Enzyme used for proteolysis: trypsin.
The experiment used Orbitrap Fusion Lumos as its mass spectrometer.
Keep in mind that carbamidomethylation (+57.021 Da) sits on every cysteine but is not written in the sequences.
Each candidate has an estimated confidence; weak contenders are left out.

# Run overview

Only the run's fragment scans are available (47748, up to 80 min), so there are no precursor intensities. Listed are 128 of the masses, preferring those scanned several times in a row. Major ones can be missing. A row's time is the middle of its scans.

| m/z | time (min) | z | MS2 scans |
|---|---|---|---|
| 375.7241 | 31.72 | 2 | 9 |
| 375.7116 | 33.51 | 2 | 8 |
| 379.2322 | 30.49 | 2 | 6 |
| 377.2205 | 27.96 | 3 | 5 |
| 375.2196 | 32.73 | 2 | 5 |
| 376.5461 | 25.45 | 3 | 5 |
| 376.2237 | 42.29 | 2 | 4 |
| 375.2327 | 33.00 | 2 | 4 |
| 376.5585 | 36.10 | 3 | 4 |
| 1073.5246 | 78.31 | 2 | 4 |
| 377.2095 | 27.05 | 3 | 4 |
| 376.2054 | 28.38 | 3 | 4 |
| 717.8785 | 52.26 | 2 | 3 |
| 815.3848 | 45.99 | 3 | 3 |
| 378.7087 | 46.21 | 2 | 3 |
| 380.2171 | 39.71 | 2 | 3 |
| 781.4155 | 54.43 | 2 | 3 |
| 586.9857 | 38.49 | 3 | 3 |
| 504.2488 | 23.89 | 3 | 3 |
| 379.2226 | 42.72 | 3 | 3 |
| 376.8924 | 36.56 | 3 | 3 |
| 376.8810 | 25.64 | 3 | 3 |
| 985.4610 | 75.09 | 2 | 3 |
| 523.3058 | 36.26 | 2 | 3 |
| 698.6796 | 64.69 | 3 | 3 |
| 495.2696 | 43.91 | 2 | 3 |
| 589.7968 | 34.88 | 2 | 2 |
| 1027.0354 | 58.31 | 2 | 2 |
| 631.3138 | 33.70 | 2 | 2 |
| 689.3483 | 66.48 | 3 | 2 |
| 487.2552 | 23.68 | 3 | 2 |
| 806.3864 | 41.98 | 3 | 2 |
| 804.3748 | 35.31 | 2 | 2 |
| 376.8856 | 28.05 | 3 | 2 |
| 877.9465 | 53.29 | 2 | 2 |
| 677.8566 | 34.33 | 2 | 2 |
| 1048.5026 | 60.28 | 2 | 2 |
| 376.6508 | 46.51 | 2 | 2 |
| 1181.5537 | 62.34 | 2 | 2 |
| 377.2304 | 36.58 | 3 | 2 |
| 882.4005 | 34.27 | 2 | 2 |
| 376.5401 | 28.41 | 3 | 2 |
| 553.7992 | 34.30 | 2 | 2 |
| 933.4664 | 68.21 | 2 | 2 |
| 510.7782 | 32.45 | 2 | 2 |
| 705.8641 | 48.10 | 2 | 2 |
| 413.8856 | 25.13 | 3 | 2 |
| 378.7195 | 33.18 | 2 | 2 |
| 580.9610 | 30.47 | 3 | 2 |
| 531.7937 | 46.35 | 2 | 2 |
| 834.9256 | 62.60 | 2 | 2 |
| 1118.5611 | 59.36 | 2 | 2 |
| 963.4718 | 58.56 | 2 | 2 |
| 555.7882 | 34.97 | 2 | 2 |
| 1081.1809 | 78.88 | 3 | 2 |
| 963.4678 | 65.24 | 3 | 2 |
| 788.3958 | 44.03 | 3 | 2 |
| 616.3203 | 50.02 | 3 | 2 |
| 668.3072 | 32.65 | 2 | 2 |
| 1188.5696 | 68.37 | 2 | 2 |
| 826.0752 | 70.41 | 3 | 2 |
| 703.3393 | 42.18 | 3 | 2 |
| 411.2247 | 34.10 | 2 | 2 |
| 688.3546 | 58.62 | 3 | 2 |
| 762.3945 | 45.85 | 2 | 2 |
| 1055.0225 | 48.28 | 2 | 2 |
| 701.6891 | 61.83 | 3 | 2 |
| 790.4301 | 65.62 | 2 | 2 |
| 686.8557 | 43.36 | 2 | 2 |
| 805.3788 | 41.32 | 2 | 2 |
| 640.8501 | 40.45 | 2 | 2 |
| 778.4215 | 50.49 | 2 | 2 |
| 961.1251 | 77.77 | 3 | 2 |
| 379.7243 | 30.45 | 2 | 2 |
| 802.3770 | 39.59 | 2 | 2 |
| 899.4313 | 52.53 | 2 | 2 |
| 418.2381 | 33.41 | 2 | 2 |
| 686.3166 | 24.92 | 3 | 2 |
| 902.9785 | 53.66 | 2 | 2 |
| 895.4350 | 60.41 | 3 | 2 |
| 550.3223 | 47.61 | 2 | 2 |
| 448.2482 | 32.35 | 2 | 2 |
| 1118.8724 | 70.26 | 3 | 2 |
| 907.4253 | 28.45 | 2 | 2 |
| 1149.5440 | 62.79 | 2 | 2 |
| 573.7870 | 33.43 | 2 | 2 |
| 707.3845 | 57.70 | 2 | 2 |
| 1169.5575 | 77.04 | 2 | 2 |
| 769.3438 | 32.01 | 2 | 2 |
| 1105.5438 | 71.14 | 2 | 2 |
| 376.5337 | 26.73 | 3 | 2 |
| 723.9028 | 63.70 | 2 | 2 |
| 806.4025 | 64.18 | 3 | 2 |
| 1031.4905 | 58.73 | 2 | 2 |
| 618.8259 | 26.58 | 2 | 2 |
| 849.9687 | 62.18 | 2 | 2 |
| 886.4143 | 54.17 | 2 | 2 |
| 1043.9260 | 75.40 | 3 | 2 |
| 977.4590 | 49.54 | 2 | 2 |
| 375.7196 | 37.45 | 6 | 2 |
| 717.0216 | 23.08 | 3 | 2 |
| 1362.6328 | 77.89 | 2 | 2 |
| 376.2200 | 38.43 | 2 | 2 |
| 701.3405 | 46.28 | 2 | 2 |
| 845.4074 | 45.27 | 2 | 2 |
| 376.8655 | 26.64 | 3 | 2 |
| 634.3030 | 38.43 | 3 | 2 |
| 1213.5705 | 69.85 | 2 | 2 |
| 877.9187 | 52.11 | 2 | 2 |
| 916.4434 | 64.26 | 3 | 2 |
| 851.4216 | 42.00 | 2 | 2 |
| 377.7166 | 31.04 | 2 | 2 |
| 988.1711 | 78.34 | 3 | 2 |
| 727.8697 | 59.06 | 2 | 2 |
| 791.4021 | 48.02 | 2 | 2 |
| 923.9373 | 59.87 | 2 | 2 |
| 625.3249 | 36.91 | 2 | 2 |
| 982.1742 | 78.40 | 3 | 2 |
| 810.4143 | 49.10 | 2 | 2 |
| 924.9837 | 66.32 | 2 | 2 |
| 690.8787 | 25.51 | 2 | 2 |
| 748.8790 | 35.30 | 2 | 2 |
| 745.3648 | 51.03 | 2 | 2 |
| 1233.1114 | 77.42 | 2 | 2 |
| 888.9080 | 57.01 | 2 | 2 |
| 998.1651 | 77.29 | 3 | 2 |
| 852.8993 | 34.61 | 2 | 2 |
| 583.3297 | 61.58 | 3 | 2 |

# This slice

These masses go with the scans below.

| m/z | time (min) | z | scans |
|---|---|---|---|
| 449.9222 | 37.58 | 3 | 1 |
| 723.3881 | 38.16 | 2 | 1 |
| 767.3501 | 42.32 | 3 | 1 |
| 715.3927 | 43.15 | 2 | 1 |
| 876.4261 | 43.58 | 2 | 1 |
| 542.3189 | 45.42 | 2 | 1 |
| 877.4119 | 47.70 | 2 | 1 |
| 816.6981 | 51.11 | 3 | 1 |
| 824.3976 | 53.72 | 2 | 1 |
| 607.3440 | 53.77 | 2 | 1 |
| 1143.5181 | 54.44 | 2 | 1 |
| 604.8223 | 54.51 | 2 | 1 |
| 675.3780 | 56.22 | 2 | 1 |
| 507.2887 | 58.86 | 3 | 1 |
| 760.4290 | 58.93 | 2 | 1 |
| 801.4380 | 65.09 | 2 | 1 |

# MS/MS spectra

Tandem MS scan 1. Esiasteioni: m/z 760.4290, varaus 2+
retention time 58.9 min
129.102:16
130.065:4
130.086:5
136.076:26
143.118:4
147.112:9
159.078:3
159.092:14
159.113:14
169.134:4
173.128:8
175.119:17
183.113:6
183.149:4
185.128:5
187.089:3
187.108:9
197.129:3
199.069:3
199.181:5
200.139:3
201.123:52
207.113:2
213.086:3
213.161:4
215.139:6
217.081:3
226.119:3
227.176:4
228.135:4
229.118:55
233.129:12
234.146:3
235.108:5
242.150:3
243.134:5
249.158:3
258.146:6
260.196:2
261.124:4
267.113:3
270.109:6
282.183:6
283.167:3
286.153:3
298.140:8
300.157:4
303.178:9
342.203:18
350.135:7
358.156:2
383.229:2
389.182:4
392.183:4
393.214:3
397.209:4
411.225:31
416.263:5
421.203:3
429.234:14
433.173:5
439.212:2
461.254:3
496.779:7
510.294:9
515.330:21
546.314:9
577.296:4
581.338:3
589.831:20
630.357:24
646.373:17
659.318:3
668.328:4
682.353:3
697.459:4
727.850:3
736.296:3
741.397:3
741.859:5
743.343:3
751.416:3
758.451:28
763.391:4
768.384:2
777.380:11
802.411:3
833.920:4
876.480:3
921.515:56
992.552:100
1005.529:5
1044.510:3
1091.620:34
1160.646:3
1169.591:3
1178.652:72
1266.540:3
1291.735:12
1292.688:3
Assigned peaks:
* 175.119 = y_1 +R
* 303.178 = y_3 +GA
* 416.263 = y_4 +I
* 515.330 = y_5 +V
* 630.357 = y_6 +N[Deamidated]
* 758.451 = y_7 +K
* 921.515 = y_8 +Y
* 992.552 = y_9 +A
* 496.779 = y_9^2+
* 1091.620 = y_10 +V
* 546.314 = y_10^2+
* 1178.652 = y_11 +S
* 589.831 = y_11^2+
* 1291.735 = y_12 +L
* 646.373 = y_12^2+
* 229.118 = b_2 +N[Deamidated]L
* 342.203 = b_3 +L
* 429.234 = b_4 +S
* 1005.529 = b_9
* 286.153 = y_3-NH3
* 1160.646 = y_11-H2O
* 411.225 = b_4-H2O
* 510.294 = b_5-H2O
* 201.123 = a_2
* 751.416 = precursor-H2O^2+
* 159.113 = int SV-CO
* 187.108 = int SV
* 199.181 = int LL-CO
* 207.113 = int AY-CO
* 213.161 = int VI
* 227.176 = int LL
* 235.108 = int AY
* 242.150 = int IGA
* 258.146 = int SVA
* 136.076 = imm Y
Sequences that fit:
* N[Deamidated]LLSVAYKN[Deamidated]VIGAR - 0.99

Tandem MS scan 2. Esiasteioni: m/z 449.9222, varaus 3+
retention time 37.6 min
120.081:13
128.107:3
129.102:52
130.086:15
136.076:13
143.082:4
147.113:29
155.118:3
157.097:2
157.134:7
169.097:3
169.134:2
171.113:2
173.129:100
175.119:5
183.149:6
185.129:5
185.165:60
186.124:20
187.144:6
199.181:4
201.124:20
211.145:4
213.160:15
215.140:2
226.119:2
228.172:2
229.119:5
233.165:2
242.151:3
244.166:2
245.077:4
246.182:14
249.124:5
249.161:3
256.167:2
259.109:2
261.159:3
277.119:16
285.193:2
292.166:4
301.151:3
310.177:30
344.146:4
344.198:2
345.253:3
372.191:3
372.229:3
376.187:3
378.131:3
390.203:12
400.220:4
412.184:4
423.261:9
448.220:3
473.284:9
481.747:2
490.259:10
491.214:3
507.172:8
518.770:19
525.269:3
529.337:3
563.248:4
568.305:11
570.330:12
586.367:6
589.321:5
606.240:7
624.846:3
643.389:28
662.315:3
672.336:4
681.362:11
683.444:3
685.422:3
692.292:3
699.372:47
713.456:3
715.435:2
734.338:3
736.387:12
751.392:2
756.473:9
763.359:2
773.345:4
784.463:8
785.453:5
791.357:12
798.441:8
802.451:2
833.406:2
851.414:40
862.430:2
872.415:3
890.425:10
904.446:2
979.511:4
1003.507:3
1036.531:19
Assigned peaks:
* 147.113 = y_1 +K
* 246.182 = y_2 +V
* 345.253 = y_3 +V
* 173.129 = y_3^2+
* 589.321 = y_5 +DE
* 736.387 = y_6 +F
* 851.414 = y_7 +N[Deamidated]
* 979.511 = y_8 +K
* 490.259 = y_8^2+
* 1036.531 = y_9 +G
* 518.770 = y_9^2+
* 568.305 = y_10^2+ +V
* 624.846 = y_11^2+ +L
* 213.160 = b_2 +VL
* 1003.507 = b_9
* 129.102 = y_1-H2O
* 130.086 = y_1-NH3
* 228.172 = y_2-H2O
* 833.406 = y_7-H2O
* 481.747 = y_8-NH3^2+
* 185.165 = a_2
* 157.097 = int VG
* 186.124 = int GK
* 201.124 = int EV-CO
* 229.119 = int EV
* 245.077 = int DE
* 285.193 = int VGK
* 301.151 = int GKN[Deamidated]
* 344.146 = int DEV
* 378.131 = int N[Deamidated]FD
* 400.220 = int VGKN[Deamidated]
* 448.220 = int GKN[Deamidated]F
* 491.214 = int FDEV
* 507.172 = int N[Deamidated]FDE
* 120.081 = imm F
Sequences that fit:
* VLVGKN[Deamidated]FDEVVK - 0.99

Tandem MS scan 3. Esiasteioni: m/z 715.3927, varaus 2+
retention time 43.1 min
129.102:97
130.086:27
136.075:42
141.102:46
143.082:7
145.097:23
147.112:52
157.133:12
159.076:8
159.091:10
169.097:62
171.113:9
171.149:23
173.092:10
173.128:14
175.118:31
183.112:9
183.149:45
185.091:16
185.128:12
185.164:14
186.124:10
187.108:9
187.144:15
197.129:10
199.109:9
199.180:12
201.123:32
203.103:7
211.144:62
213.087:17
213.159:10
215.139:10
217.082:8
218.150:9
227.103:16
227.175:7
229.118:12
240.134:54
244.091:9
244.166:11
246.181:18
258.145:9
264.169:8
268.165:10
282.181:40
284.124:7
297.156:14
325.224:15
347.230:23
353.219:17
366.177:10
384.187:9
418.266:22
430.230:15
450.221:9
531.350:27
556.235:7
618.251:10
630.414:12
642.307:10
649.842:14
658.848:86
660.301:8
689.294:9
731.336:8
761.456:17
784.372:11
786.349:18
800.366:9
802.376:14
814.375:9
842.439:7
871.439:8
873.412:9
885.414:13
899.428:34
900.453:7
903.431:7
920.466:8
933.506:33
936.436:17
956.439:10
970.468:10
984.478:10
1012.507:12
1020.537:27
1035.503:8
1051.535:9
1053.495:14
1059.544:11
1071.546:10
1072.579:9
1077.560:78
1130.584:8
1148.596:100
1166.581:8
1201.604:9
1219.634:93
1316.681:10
Assigned peaks:
* 147.112 = y_1 +K
* 246.181 = y_2 +V
* 347.230 = y_3 +T
* 418.266 = y_4 +A
* 531.350 = y_5 +L
* 630.414 = y_6 +V
* 761.456 = y_7 +M
* 933.506 = y_9 +GD
* 1020.537 = y_10 +S
* 1077.560 = y_11 +G
* 1148.596 = y_12 +A
* 1219.634 = y_13 +A
* 1316.681 = y_14 +P
* 658.848 = y_14^2+
* 211.144 = b_2 +LP
* 282.181 = b_3 +A
* 353.219 = b_4 +A
* 800.366 = b_9
* 899.428 = b_10 +V
* 1012.507 = b_11 +L
* 129.102 = y_1-H2O
* 130.086 = y_1-NH3
* 430.230 = y_8-NH3^2+
* 1059.544 = y_11-H2O
* 1130.584 = y_12-H2O
* 649.842 = y_14-H2O^2+
* 264.169 = b_3-H2O
* 1166.581 = b_13-H2O
* 183.149 = a_2
* 325.224 = a_4
* 871.439 = a_10
* 141.102 = int PA-CO
* 143.082 = int AA
* 145.097 = int AT-CO
* 157.133 = int LA-CO
* 169.097 = int PA
* 173.092 = int AT
* 173.128 = int TV-CO
* 183.112 = int TV-H2O
* 185.128 = int LA
* 185.164 = int VL-CO
* 201.123 = int TV
* 213.159 = int VL
* 240.134 = int PAA
* 297.156 = int PAAG
* 384.187 = int PAAGS
Sequences that fit:
* LPAAGSGDMVLATVK - 0.99

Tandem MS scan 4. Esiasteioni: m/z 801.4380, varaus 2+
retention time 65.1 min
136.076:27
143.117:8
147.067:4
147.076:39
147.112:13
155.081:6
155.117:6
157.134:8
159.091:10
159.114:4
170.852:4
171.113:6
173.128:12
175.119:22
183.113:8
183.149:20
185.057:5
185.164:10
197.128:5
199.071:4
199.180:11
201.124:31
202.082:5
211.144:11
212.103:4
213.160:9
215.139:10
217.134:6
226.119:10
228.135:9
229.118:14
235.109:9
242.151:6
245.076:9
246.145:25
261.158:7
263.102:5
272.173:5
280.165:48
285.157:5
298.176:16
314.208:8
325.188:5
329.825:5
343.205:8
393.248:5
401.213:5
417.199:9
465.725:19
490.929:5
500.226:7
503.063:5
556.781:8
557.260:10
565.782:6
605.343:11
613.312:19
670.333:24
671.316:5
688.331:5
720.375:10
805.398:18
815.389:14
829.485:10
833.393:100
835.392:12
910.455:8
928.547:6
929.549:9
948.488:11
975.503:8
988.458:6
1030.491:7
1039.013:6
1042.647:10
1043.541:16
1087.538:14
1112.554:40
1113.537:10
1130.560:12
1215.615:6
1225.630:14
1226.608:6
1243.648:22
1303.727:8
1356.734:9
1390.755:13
Assigned peaks:
* 147.076 = y_1 +Q
* 246.145 = y_2 +V
* 500.226 = b_4
* 613.312 = b_5 +I
* 670.333 = b_6 +G
* 833.393 = b_7 +Y
* 417.199 = b_7^2+
* 465.725 = b_8^2+ +P
* 1043.541 = b_9 +L
* 1130.560 = b_10 +S
* 565.782 = b_10^2+
* 1243.648 = b_11 +L
* 1356.734 = b_12 +L
* 228.135 = y_2-H2O
* 229.118 = y_2-NH3
* 815.389 = b_7-H2O
* 1112.554 = b_10-H2O
* 1113.537 = b_10-NH3
* 556.781 = b_10-H2O^2+
* 1225.630 = b_11-H2O
* 1226.608 = b_11-NH3
* 805.398 = a_7
* 143.117 = int IG-CO
* 171.113 = int IG
* 173.128 = int LS-CO
* 183.113 = int LS-H2O
* 183.149 = int PL-CO
* 185.164 = int LV-CO
* 201.124 = int LS
* 211.144 = int PL
* 213.160 = int LV
* 261.158 = int FI
* 280.165 = int PLS-H2O
* 298.176 = int PLS
* 314.208 = int LSL
* 136.076 = imm Y
Sequences that fit:
* HSQFIGYPLSLLVQ - 0.99

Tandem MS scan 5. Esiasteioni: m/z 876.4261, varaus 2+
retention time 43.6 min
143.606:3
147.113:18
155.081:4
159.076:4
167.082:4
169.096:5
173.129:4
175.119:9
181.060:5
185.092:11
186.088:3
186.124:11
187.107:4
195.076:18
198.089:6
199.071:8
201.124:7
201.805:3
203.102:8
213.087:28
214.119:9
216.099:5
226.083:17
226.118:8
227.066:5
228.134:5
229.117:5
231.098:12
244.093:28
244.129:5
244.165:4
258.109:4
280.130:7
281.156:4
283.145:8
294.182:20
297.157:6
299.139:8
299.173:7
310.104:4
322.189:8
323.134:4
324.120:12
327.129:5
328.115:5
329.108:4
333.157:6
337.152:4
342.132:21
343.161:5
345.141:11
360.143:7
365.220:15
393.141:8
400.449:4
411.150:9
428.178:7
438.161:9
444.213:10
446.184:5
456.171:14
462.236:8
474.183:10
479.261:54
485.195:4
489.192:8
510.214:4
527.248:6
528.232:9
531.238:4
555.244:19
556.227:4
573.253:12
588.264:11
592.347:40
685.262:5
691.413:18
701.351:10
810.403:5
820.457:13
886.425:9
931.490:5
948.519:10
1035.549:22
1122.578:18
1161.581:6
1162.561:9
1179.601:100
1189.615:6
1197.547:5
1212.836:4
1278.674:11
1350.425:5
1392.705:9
Assigned peaks:
* 147.113 = y_1 +K
* 294.182 = y_2 +F
* 365.220 = y_3 +A
* 479.261 = y_4 +N
* 592.347 = y_5 +I
* 691.413 = y_6 +V
* 820.457 = y_7 +E
* 948.519 = y_8 +Q
* 1035.549 = y_9 +S
* 1122.578 = y_10 +S
* 1179.601 = y_11 +G
* 1278.674 = y_12 +V
* 1392.705 = y_13 +N
* 231.098 = b_2 +ET
* 360.143 = b_3 +E
* 474.183 = b_4 +N
* 573.253 = b_5 +V
* 462.236 = y_4-NH3
* 931.490 = y_8-NH3
* 1161.581 = y_11-H2O
* 213.087 = b_2-H2O
* 342.132 = b_3-H2O
* 456.171 = b_4-H2O
* 555.244 = b_5-H2O
* 556.227 = b_5-NH3
* 203.102 = a_2
* 186.088 = int NA
* 186.124 = int NV-CO
* 198.089 = int SQ-H2O
* 201.124 = int EV-CO
* 214.119 = int NV
* 216.099 = int SQ
* 226.083 = int EN-H2O
* 226.118 = int VGS-H2O
* 228.134 = int IN
* 229.117 = int EV
* 244.093 = int EN
* 244.129 = int VGS
* 258.109 = int QE
* 299.173 = int INA
* 327.129 = int TEN-H2O
* 333.157 = int NAF
* 343.161 = int ENV
* 345.141 = int TEN
* 444.213 = int TENV
Sequences that fit:
* ETENVGSSQEVINAFK - 0.99

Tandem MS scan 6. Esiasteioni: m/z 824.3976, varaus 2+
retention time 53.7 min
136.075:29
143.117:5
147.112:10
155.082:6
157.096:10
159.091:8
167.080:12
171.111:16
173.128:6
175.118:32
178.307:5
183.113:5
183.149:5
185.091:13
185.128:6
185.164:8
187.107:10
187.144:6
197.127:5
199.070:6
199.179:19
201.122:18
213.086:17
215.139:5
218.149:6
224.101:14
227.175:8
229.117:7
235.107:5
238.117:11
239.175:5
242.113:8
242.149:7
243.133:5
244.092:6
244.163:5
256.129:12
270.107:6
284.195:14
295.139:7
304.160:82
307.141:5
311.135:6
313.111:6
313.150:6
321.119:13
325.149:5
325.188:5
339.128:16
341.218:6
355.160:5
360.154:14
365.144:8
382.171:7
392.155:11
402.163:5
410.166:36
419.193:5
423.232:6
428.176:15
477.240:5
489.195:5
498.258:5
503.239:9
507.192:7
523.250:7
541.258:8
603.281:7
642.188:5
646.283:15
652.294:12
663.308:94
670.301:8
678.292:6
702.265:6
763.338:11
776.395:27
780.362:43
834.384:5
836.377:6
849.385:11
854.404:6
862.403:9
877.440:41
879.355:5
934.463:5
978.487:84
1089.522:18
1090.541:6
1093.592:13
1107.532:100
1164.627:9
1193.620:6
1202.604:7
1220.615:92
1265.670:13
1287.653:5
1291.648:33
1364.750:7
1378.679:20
Assigned peaks:
* 175.118 = y_1 +R
* 304.160 = y_2 +E
* 419.193 = y_3 +D
* 663.308 = y_5 +PF
* 776.395 = y_6 +L
* 877.440 = y_7 +T
* 978.487 = y_8 +T
* 1107.532 = y_9 +E
* 1220.615 = y_10 +L
* 1291.648 = y_11 +A
* 1378.679 = y_12 +S
* 270.107 = b_3 +DGP
* 428.176 = b_5 +SA
* 541.258 = b_6 +L
* 670.301 = b_7 +E
* 402.163 = y_3-NH3
* 646.283 = y_5-NH3
* 1089.522 = y_9-H2O
* 1202.604 = y_10-H2O
* 339.128 = b_4-H2O
* 410.166 = b_5-H2O
* 523.250 = b_6-H2O
* 652.294 = b_7-H2O
* 242.113 = a_3
* 155.082 = int GP
* 157.096 = int PS-CO
* 167.080 = int PS-H2O
* 185.091 = int PS
* 185.128 = int AL
* 187.144 = int TL-CO
* 197.127 = int TL-H2O
* 215.139 = int TL
* 238.117 = int PSA-H2O
* 243.133 = int LE
* 256.129 = int PSA
* 313.150 = int GPSA
* 360.154 = int PFD
* 489.195 = int PFDE
* 498.258 = int PSALE
Sequences that fit:
* DGPSALETTLPFDER - 0.99

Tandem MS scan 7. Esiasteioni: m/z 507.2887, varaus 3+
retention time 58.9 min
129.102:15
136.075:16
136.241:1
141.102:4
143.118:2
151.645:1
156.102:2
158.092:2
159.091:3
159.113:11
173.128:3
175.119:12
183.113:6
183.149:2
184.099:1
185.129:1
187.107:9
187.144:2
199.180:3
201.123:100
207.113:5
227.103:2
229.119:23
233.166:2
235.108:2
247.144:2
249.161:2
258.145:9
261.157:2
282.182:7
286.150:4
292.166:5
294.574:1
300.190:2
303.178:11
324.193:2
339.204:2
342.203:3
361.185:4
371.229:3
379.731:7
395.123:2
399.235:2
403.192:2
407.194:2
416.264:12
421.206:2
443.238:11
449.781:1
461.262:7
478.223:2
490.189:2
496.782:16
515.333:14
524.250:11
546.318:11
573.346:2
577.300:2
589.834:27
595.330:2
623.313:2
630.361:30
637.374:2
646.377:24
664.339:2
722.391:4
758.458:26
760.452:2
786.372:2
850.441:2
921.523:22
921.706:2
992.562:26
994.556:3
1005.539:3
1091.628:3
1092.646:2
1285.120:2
Same neutral mass as scan 1, at another charge and at about the same time. Shared peaks include scan 1's y_7, y_8, y_9, y_9^2+, y_10, y_10^2+, y_11^2+ and y_12^2+.
Assigned peaks:
* 175.119 = y_1 +R
* 303.178 = y_3 +GA
* 416.264 = y_4 +I
* 515.333 = y_5 +V
* 630.361 = y_6 +N[Deamidated]
* 758.458 = y_7 +K
* 379.731 = y_7^2+
* 921.523 = y_8 +Y
* 461.262 = y_8^2+
* 992.562 = y_9 +A
* 496.782 = y_9^2+
* 1091.628 = y_10 +V
* 546.318 = y_10^2+
* 589.834 = y_11^2+ +S
* 646.377 = y_12^2+ +L
* 229.119 = b_2 +N[Deamidated]L
* 342.203 = b_3 +L
* 1005.539 = b_9
* 158.092 = y_1-NH3
* 286.150 = y_3-NH3
* 399.235 = y_4-NH3
* 637.374 = y_12-H2O^2+
* 324.193 = b_3-H2O
* 201.123 = a_2
* 159.113 = int SV-CO
* 187.107 = int SV
* 207.113 = int AY-CO
* 235.108 = int AY
* 258.145 = int SVA
* 292.166 = int YK
* 371.229 = int LSVA
* 407.194 = int YKN[Deamidated]
* 136.075 = imm Y
Sequences that fit:
* N[Deamidated]LLSVAYKN[Deamidated]VIGAR - 0.98

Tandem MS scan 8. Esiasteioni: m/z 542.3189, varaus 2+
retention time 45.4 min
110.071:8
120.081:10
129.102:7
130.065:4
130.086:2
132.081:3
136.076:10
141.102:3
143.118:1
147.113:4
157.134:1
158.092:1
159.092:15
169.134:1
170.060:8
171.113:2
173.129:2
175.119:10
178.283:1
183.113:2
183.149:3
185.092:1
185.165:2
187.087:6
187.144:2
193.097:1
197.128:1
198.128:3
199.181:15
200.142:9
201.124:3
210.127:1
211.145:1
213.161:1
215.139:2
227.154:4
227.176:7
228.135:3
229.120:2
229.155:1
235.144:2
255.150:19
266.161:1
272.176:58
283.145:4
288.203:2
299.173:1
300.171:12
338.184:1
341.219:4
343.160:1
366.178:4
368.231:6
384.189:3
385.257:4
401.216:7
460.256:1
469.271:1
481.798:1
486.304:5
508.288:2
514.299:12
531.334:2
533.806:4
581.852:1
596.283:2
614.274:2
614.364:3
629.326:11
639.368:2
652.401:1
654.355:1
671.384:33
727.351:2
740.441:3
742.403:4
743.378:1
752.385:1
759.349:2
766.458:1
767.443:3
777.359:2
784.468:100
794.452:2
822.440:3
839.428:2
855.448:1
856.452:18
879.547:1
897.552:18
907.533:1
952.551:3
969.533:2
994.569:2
Assigned peaks:
* 175.119 = y_1 +R
* 288.203 = y_2 +I
* 385.257 = y_3 +P
* 486.304 = y_4 +T
* 614.364 = y_5 +Q
* 671.384 = y_6 +G
* 784.468 = y_7 +L
* 897.552 = y_8 +L
* 300.171 = b_2 +WL
* 158.092 = y_1-NH3
* 368.231 = y_3-NH3
* 235.144 = y_4-NH3^2+
* 299.173 = y_5-NH3^2+
* 654.355 = y_6-NH3
* 766.458 = y_7-H2O
* 767.443 = y_7-NH3
* 879.547 = y_8-H2O
* 272.176 = a_2
* 533.806 = precursor-NH3^2+
* 143.118 = int LG-CO
* 171.113 = int LG
* 183.149 = int PI-CO
* 199.181 = int LL-CO
* 211.145 = int PI
* 227.176 = int LL
* 384.189 = int GQTP
* 159.092 = imm W
Sequences that fit:
* WLLGQTPIR - 0.99

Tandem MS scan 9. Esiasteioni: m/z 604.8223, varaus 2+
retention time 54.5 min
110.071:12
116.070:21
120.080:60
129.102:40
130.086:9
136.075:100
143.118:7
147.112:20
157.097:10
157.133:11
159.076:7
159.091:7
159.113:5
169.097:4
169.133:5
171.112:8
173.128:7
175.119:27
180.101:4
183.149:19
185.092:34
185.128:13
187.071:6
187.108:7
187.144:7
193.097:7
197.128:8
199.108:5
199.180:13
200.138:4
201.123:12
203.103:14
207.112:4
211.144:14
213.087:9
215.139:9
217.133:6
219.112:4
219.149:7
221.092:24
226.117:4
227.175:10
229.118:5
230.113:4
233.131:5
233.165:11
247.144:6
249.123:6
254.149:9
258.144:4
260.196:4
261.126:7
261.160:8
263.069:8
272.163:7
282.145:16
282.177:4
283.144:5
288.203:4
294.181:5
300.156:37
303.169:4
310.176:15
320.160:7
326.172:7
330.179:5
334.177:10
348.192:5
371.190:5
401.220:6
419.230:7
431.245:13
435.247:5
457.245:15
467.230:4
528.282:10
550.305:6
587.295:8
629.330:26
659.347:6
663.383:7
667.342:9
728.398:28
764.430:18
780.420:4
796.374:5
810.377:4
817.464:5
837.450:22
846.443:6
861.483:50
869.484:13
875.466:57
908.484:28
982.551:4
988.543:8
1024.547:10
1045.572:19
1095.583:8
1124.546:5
Assigned peaks:
* 147.112 = y_1 +K
* 310.176 = y_2 +Y
* 457.245 = y_3 +F
* 528.282 = y_4 +A
* 629.330 = y_5 +T
* 728.398 = y_6 +V
* 875.466 = y_7 +F
* 988.543 = y_8 +I
* 1045.572 = y_9 +G
* 221.092 = b_2 +YG
* 334.177 = b_3 +I
* 129.102 = y_1-H2O
* 130.086 = y_1-NH3
* 193.097 = a_2
* 254.149 = int VTA-H2O
* 272.163 = int VTA
* 320.160 = int TAF
* 330.179 = int FVT-H2O
* 348.192 = int FVT
* 419.230 = int FVTA
* 120.080 = imm F
* 136.075 = imm Y
Sequences that fit:
* YGIFVTAFYK - 0.99

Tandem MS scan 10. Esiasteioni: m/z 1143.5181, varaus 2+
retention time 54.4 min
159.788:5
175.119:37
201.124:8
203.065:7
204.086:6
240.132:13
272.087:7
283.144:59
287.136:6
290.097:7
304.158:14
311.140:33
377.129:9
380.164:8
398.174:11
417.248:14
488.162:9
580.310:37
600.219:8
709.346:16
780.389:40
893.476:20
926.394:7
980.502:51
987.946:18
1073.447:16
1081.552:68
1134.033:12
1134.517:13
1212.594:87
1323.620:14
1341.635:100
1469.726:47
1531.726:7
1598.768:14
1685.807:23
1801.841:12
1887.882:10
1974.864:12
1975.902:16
Assigned peaks:
* 175.119 = y_1 +R
* 304.158 = y_2 +E
* 417.248 = y_3 +I
* 580.310 = y_4 +Y
* 709.346 = y_5 +E
* 780.389 = y_6 +A
* 893.476 = y_7 +L
* 980.502 = y_8 +S
* 1081.552 = y_9 +T
* 1801.841 = y_15
* 1975.902 = y_17 +SS
* 311.140 = b_2 +FY
* 398.174 = b_3 +S
* 287.136 = y_2-NH3
* 380.164 = b_3-H2O
* 926.394 = b_8-NH3
* 283.144 = a_2
* 1134.517 = precursor-H2O^2+
* 201.124 = int SL
Sequences that fit:
* FYSSNSEKDM[Oxidation]TSLAEYIER - 0.99

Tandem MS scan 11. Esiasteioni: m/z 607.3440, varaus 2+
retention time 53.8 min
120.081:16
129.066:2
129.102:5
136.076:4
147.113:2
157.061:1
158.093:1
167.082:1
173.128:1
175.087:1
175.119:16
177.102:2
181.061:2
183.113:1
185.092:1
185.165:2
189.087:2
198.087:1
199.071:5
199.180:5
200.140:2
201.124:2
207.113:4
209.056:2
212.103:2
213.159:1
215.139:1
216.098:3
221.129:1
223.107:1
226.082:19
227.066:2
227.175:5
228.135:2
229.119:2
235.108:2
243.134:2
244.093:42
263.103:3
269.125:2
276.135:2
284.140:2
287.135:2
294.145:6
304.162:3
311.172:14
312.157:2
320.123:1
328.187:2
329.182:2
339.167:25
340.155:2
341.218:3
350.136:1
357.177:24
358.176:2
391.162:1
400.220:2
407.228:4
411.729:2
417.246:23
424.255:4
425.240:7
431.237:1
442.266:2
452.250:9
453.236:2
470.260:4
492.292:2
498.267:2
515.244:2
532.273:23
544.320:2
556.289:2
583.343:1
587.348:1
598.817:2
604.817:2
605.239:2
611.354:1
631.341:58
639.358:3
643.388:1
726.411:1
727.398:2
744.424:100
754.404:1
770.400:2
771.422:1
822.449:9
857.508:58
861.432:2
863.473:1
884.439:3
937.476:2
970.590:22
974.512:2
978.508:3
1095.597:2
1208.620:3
Assigned peaks: no ion series assigned
Sequences that fit: none found

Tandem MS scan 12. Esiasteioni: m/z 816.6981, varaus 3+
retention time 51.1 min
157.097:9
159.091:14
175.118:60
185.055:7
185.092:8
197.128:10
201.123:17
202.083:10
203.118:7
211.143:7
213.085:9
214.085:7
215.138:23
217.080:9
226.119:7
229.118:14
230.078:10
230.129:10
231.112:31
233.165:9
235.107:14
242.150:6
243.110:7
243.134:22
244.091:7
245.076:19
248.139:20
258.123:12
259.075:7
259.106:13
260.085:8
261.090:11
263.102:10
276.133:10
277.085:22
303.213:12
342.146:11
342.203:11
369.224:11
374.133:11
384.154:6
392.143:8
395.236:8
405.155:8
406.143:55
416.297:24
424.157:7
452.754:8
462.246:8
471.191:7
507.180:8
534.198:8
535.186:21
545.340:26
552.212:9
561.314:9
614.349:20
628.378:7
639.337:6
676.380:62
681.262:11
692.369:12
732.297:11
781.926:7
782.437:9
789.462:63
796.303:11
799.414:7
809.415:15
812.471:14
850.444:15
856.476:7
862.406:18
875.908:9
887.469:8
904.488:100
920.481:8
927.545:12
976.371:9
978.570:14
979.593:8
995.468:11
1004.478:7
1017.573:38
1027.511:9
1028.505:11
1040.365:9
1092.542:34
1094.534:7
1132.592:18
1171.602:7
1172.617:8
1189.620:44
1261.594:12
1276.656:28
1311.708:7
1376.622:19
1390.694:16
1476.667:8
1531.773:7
Assigned peaks:
* 175.118 = y_1 +R
* 303.213 = y_2 +K
* 416.297 = y_3 +L
* 545.340 = y_4 +E
* 676.380 = y_5 +M
* 789.462 = y_6 +I
* 395.236 = y_6^2+
* 904.488 = y_7 +D
* 1017.573 = y_8 +I
* 1132.592 = y_9 +D
* 1189.620 = y_10 +G
* 1276.656 = y_11 +S
* 1390.694 = y_12 +N
* 276.133 = b_2 +QF
* 552.212 = b_4 +M[Oxidation]E
* 887.469 = y_7-NH3
* 1171.602 = y_10-H2O
* 258.123 = b_2-H2O
* 259.106 = b_2-NH3
* 405.155 = b_3-H2O
* 406.143 = b_3-NH3
* 534.198 = b_4-H2O
* 535.186 = b_4-NH3
* 681.262 = b_5-H2O
* 796.303 = b_6-H2O
* 1040.365 = b_8-H2O
* 248.139 = a_2
* 201.123 = int DI-CO
* 202.083 = int NS
* 215.138 = int EL-CO
* 217.080 = int DE-CO
* 229.118 = int DI
* 230.078 = int DN
* 235.107 = int FD-CO
* 243.134 = int EL
* 245.076 = int DE
* 259.075 = int M[Oxidation]E-H2O
* 260.085 = int SGD
* 261.090 = int ME
* 263.102 = int FD
* 277.085 = int M[Oxidation]E
* 342.203 = int IDI
* 374.133 = int DNSG
* 392.143 = int EFD
Sequences that fit:
* QFM[Oxidation]EFDEDNSGDIDIMELKR - 0.99

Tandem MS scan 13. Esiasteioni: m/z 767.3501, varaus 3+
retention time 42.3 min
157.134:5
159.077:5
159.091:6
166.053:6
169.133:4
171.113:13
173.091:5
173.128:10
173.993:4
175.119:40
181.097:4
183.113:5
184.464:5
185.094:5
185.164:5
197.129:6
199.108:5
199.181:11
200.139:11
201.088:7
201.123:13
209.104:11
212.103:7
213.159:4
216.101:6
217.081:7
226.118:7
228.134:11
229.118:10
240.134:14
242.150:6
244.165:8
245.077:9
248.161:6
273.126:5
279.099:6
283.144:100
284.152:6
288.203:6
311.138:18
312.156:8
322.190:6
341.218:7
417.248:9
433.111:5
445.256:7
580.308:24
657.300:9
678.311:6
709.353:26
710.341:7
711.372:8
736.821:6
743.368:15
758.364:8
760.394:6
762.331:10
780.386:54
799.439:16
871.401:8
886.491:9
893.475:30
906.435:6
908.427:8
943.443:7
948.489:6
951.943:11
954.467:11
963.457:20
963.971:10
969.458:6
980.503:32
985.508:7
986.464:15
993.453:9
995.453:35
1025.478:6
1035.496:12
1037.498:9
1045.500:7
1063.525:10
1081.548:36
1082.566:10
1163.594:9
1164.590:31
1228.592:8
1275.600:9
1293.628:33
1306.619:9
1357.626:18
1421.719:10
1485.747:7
Assigned peaks: no ion series assigned
Sequences that fit: no reliable match

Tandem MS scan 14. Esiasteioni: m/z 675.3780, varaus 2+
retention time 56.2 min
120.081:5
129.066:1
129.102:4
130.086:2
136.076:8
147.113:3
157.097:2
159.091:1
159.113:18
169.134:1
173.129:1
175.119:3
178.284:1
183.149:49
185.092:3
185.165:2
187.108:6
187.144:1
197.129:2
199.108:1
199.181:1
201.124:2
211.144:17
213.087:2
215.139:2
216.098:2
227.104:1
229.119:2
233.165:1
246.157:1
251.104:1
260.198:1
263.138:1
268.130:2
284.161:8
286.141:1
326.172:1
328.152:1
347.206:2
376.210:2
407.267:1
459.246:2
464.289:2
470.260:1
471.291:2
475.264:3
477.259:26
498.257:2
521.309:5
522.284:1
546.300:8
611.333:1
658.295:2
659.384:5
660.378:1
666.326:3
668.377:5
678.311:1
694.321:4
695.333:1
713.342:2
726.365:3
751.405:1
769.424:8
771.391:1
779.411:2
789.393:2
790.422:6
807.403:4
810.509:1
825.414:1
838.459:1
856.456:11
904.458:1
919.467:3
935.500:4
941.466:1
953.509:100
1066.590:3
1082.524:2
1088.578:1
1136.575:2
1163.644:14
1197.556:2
Assigned peaks:
* 147.113 = y_1 +K
* 260.198 = y_2 +L
* 407.267 = y_3 +F
* 464.289 = y_4 +G
* 521.309 = y_5 +G
* 668.377 = y_6 +F
* 769.424 = y_7 +T
* 856.456 = y_8 +S
* 953.509 = y_9 +P
* 477.259 = y_9^2+
* 201.124 = b_2 +SL
* 129.102 = y_1-H2O
* 130.086 = y_1-NH3
* 376.210 = y_7-H2O^2+
* 935.500 = y_9-H2O
* 173.129 = a_2
* 157.097 = int PS-CO
* 169.134 = int PV-CO
* 183.149 = int LP-CO
* 185.092 = int PS
* 197.129 = int PV
* 211.144 = int LP
* 268.130 = int PST-H2O
* 284.161 = int VPS
* 286.141 = int PST
* 120.081 = imm F
Sequences that fit:
* SLPVPSTFGGFLK - 0.99

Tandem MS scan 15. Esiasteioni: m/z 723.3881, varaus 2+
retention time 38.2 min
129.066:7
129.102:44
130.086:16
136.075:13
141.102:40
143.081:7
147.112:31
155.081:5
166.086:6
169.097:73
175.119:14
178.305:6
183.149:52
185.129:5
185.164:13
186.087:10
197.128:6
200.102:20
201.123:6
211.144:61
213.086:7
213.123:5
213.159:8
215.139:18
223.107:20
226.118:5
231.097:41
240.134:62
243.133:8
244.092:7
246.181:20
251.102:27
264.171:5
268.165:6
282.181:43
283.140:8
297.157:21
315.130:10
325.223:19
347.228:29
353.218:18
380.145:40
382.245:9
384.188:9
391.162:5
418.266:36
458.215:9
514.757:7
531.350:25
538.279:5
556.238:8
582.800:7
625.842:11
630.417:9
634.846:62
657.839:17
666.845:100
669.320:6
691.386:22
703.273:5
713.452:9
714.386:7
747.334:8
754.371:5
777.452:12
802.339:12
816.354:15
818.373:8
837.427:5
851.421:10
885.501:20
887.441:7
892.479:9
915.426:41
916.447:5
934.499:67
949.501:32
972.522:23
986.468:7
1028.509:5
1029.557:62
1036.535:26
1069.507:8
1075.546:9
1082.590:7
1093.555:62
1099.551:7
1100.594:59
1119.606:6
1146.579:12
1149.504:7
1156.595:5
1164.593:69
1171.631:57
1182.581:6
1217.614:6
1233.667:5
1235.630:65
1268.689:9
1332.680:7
Against scan 3, this peptide measures about 15.99 Da heavier. Recurring here: scan 3's b_3, b_4, y_1, y_2, y_3, y_4, y_5 and y_6. Shifted by that mass: that scan's b_9 to 816.354, b_10 to 915.426, b_11 to 1028.509, y_7 to 777.452, y_9 to 949.501.
Assigned peaks:
* 147.112 = y_1 +K
* 246.181 = y_2 +V
* 347.228 = y_3 +T
* 418.266 = y_4 +A
* 531.350 = y_5 +L
* 630.417 = y_6 +V
* 777.452 = y_7 +M[Oxidation]
* 892.479 = y_8 +D
* 949.501 = y_9 +G
* 1036.535 = y_10 +S
* 1093.555 = y_11 +G
* 1164.593 = y_12 +A
* 582.800 = y_12^2+
* 1235.630 = y_13 +A
* 1332.680 = y_14 +P
* 666.845 = y_14^2+
* 211.144 = b_2 +LP
* 282.181 = b_3 +A
* 353.218 = b_4 +A
* 669.320 = b_8
* 816.354 = b_9 +M[Oxidation]
* 915.426 = b_10 +V
* 1028.509 = b_11 +L
* 1099.551 = b_12 +A
* 129.102 = y_1-H2O
* 130.086 = y_1-NH3
* 713.452 = y_7-CH4SO
* 885.501 = y_9-CH4SO
* 1029.557 = y_11-CH4SO
* 1075.546 = y_11-H2O
* 538.279 = y_11-H2O^2+
* 1100.594 = y_12-CH4SO
* 1146.579 = y_12-H2O
* 1171.631 = y_13-CH4SO
* 1217.614 = y_13-H2O
* 1268.689 = y_14-CH4SO
* 634.846 = y_14-CH4SO^2+
* 657.839 = y_14-H2O^2+
* 264.171 = b_3-H2O
* 851.421 = b_10-CH4SO
* 1182.581 = b_13-H2O
* 183.149 = a_2
* 325.223 = a_4
* 691.386 = precursor-CH4SO^2+
* 714.386 = precursor-H2O^2+
* 129.066 = int AG
* 141.102 = int PA-CO
* 143.081 = int AA
* 169.097 = int PA
* 185.129 = int LA
* 185.164 = int VL-CO
* 200.102 = int AAG
* 201.123 = int TV
* 213.159 = int VL
* 240.134 = int PAA
* 297.157 = int PAAG
* 384.188 = int PAAGS
Sequences that fit:
* LPAAGSGDM[Oxidation]VLATVK - 0.99

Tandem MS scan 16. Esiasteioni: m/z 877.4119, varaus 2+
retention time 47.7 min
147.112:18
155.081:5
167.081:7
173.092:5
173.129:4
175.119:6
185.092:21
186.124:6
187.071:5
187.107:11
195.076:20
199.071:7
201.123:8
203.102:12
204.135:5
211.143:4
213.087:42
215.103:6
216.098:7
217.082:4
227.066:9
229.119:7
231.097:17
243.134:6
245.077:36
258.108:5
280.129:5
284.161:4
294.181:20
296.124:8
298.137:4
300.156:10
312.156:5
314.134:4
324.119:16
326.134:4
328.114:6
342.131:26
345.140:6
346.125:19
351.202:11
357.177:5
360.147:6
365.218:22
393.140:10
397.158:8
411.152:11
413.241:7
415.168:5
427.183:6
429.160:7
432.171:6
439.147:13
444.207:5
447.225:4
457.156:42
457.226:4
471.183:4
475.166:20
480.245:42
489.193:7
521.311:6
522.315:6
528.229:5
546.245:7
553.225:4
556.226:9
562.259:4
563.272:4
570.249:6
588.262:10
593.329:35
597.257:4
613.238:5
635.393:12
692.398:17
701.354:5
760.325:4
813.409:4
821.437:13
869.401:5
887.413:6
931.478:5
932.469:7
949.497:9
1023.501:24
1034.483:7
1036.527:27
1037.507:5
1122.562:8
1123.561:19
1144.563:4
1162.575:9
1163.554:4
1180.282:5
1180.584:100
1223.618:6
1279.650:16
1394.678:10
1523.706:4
Against scan 5, this peptide measures about 1.97 Da heavier. Shared peaks include that scan's b_2, y_1, y_2 and y_3. Shifted by that mass: scan 5's y_13 to 1394.678.
Assigned peaks:
* 147.112 = y_1 +K
* 294.181 = y_2 +F
* 365.218 = y_3 +A
* 480.245 = y_4 +N[Deamidated]
* 593.329 = y_5 +I
* 692.398 = y_6 +V
* 821.437 = y_7 +E
* 949.497 = y_8 +Q
* 1036.527 = y_9 +S
* 1123.561 = y_10 +S
* 1180.584 = y_11 +G
* 1279.650 = y_12 +V
* 1394.678 = y_13 +N[Deamidated]
* 231.097 = b_2 +ET
* 475.166 = b_4 +EN[Deamidated]
* 932.469 = y_8-NH3
* 1162.575 = y_11-H2O
* 1163.554 = y_11-NH3
* 213.087 = b_2-H2O
* 342.131 = b_3-H2O
* 457.156 = b_4-H2O
* 556.226 = b_5-H2O
* 203.102 = a_2
* 187.071 = int N[Deamidated]A
* 187.107 = int N[Deamidated]V-CO
* 201.123 = int EV-CO
* 215.103 = int N[Deamidated]V
* 216.098 = int SQ
* 217.082 = int EN[Deamidated]-CO
* 227.066 = int EN[Deamidated]-H2O
* 229.119 = int EV
* 245.077 = int EN[Deamidated]
* 258.108 = int QE
* 300.156 = int IN[Deamidated]A
* 328.114 = int TEN[Deamidated]-H2O
* 345.140 = int SQE
* 346.125 = int TEN[Deamidated]
* 357.177 = int QEV
* 432.171 = int SSQE
* 444.207 = int SQEV
* 447.225 = int IN[Deamidated]AF
* 457.226 = int EVIN[Deamidated]
Sequences that fit:
* ETEN[Deamidated]VGSSQEVIN[Deamidated]AFK - 0.99

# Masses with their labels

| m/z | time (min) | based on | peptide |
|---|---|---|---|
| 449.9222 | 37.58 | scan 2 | VLVGKN[Deamidated]FDEVVK |
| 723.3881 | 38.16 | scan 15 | LPAAGSGDM[Oxidation]VLATVK |
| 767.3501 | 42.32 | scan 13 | unknown |
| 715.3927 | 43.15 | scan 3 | LPAAGSGDMVLATVK |
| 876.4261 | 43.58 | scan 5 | ETENVGSSQEVINAFK |
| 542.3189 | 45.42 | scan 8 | WLLGQTPIR |
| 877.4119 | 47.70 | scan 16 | ETEN[Deamidated]VGSSQEVIN[Deamidated]AFK |
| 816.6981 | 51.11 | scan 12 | QFM[Oxidation]EFDEDNSGDIDIMELKR |
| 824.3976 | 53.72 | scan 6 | DGPSALETTLPFDER |
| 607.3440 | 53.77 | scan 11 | unknown |
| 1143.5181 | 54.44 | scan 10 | FYSSNSEKDM[Oxidation]TSLAEYIER |
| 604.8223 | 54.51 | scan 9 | YGIFVTAFYK |
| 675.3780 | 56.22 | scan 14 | SLPVPSTFGGFLK |
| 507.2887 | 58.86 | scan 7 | N[Deamidated]LLSVAYKN[Deamidated]VIGAR |
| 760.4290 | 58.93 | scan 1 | N[Deamidated]LLSVAYKN[Deamidated]VIGAR |
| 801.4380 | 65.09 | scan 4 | HSQFIGYPLSLLVQ |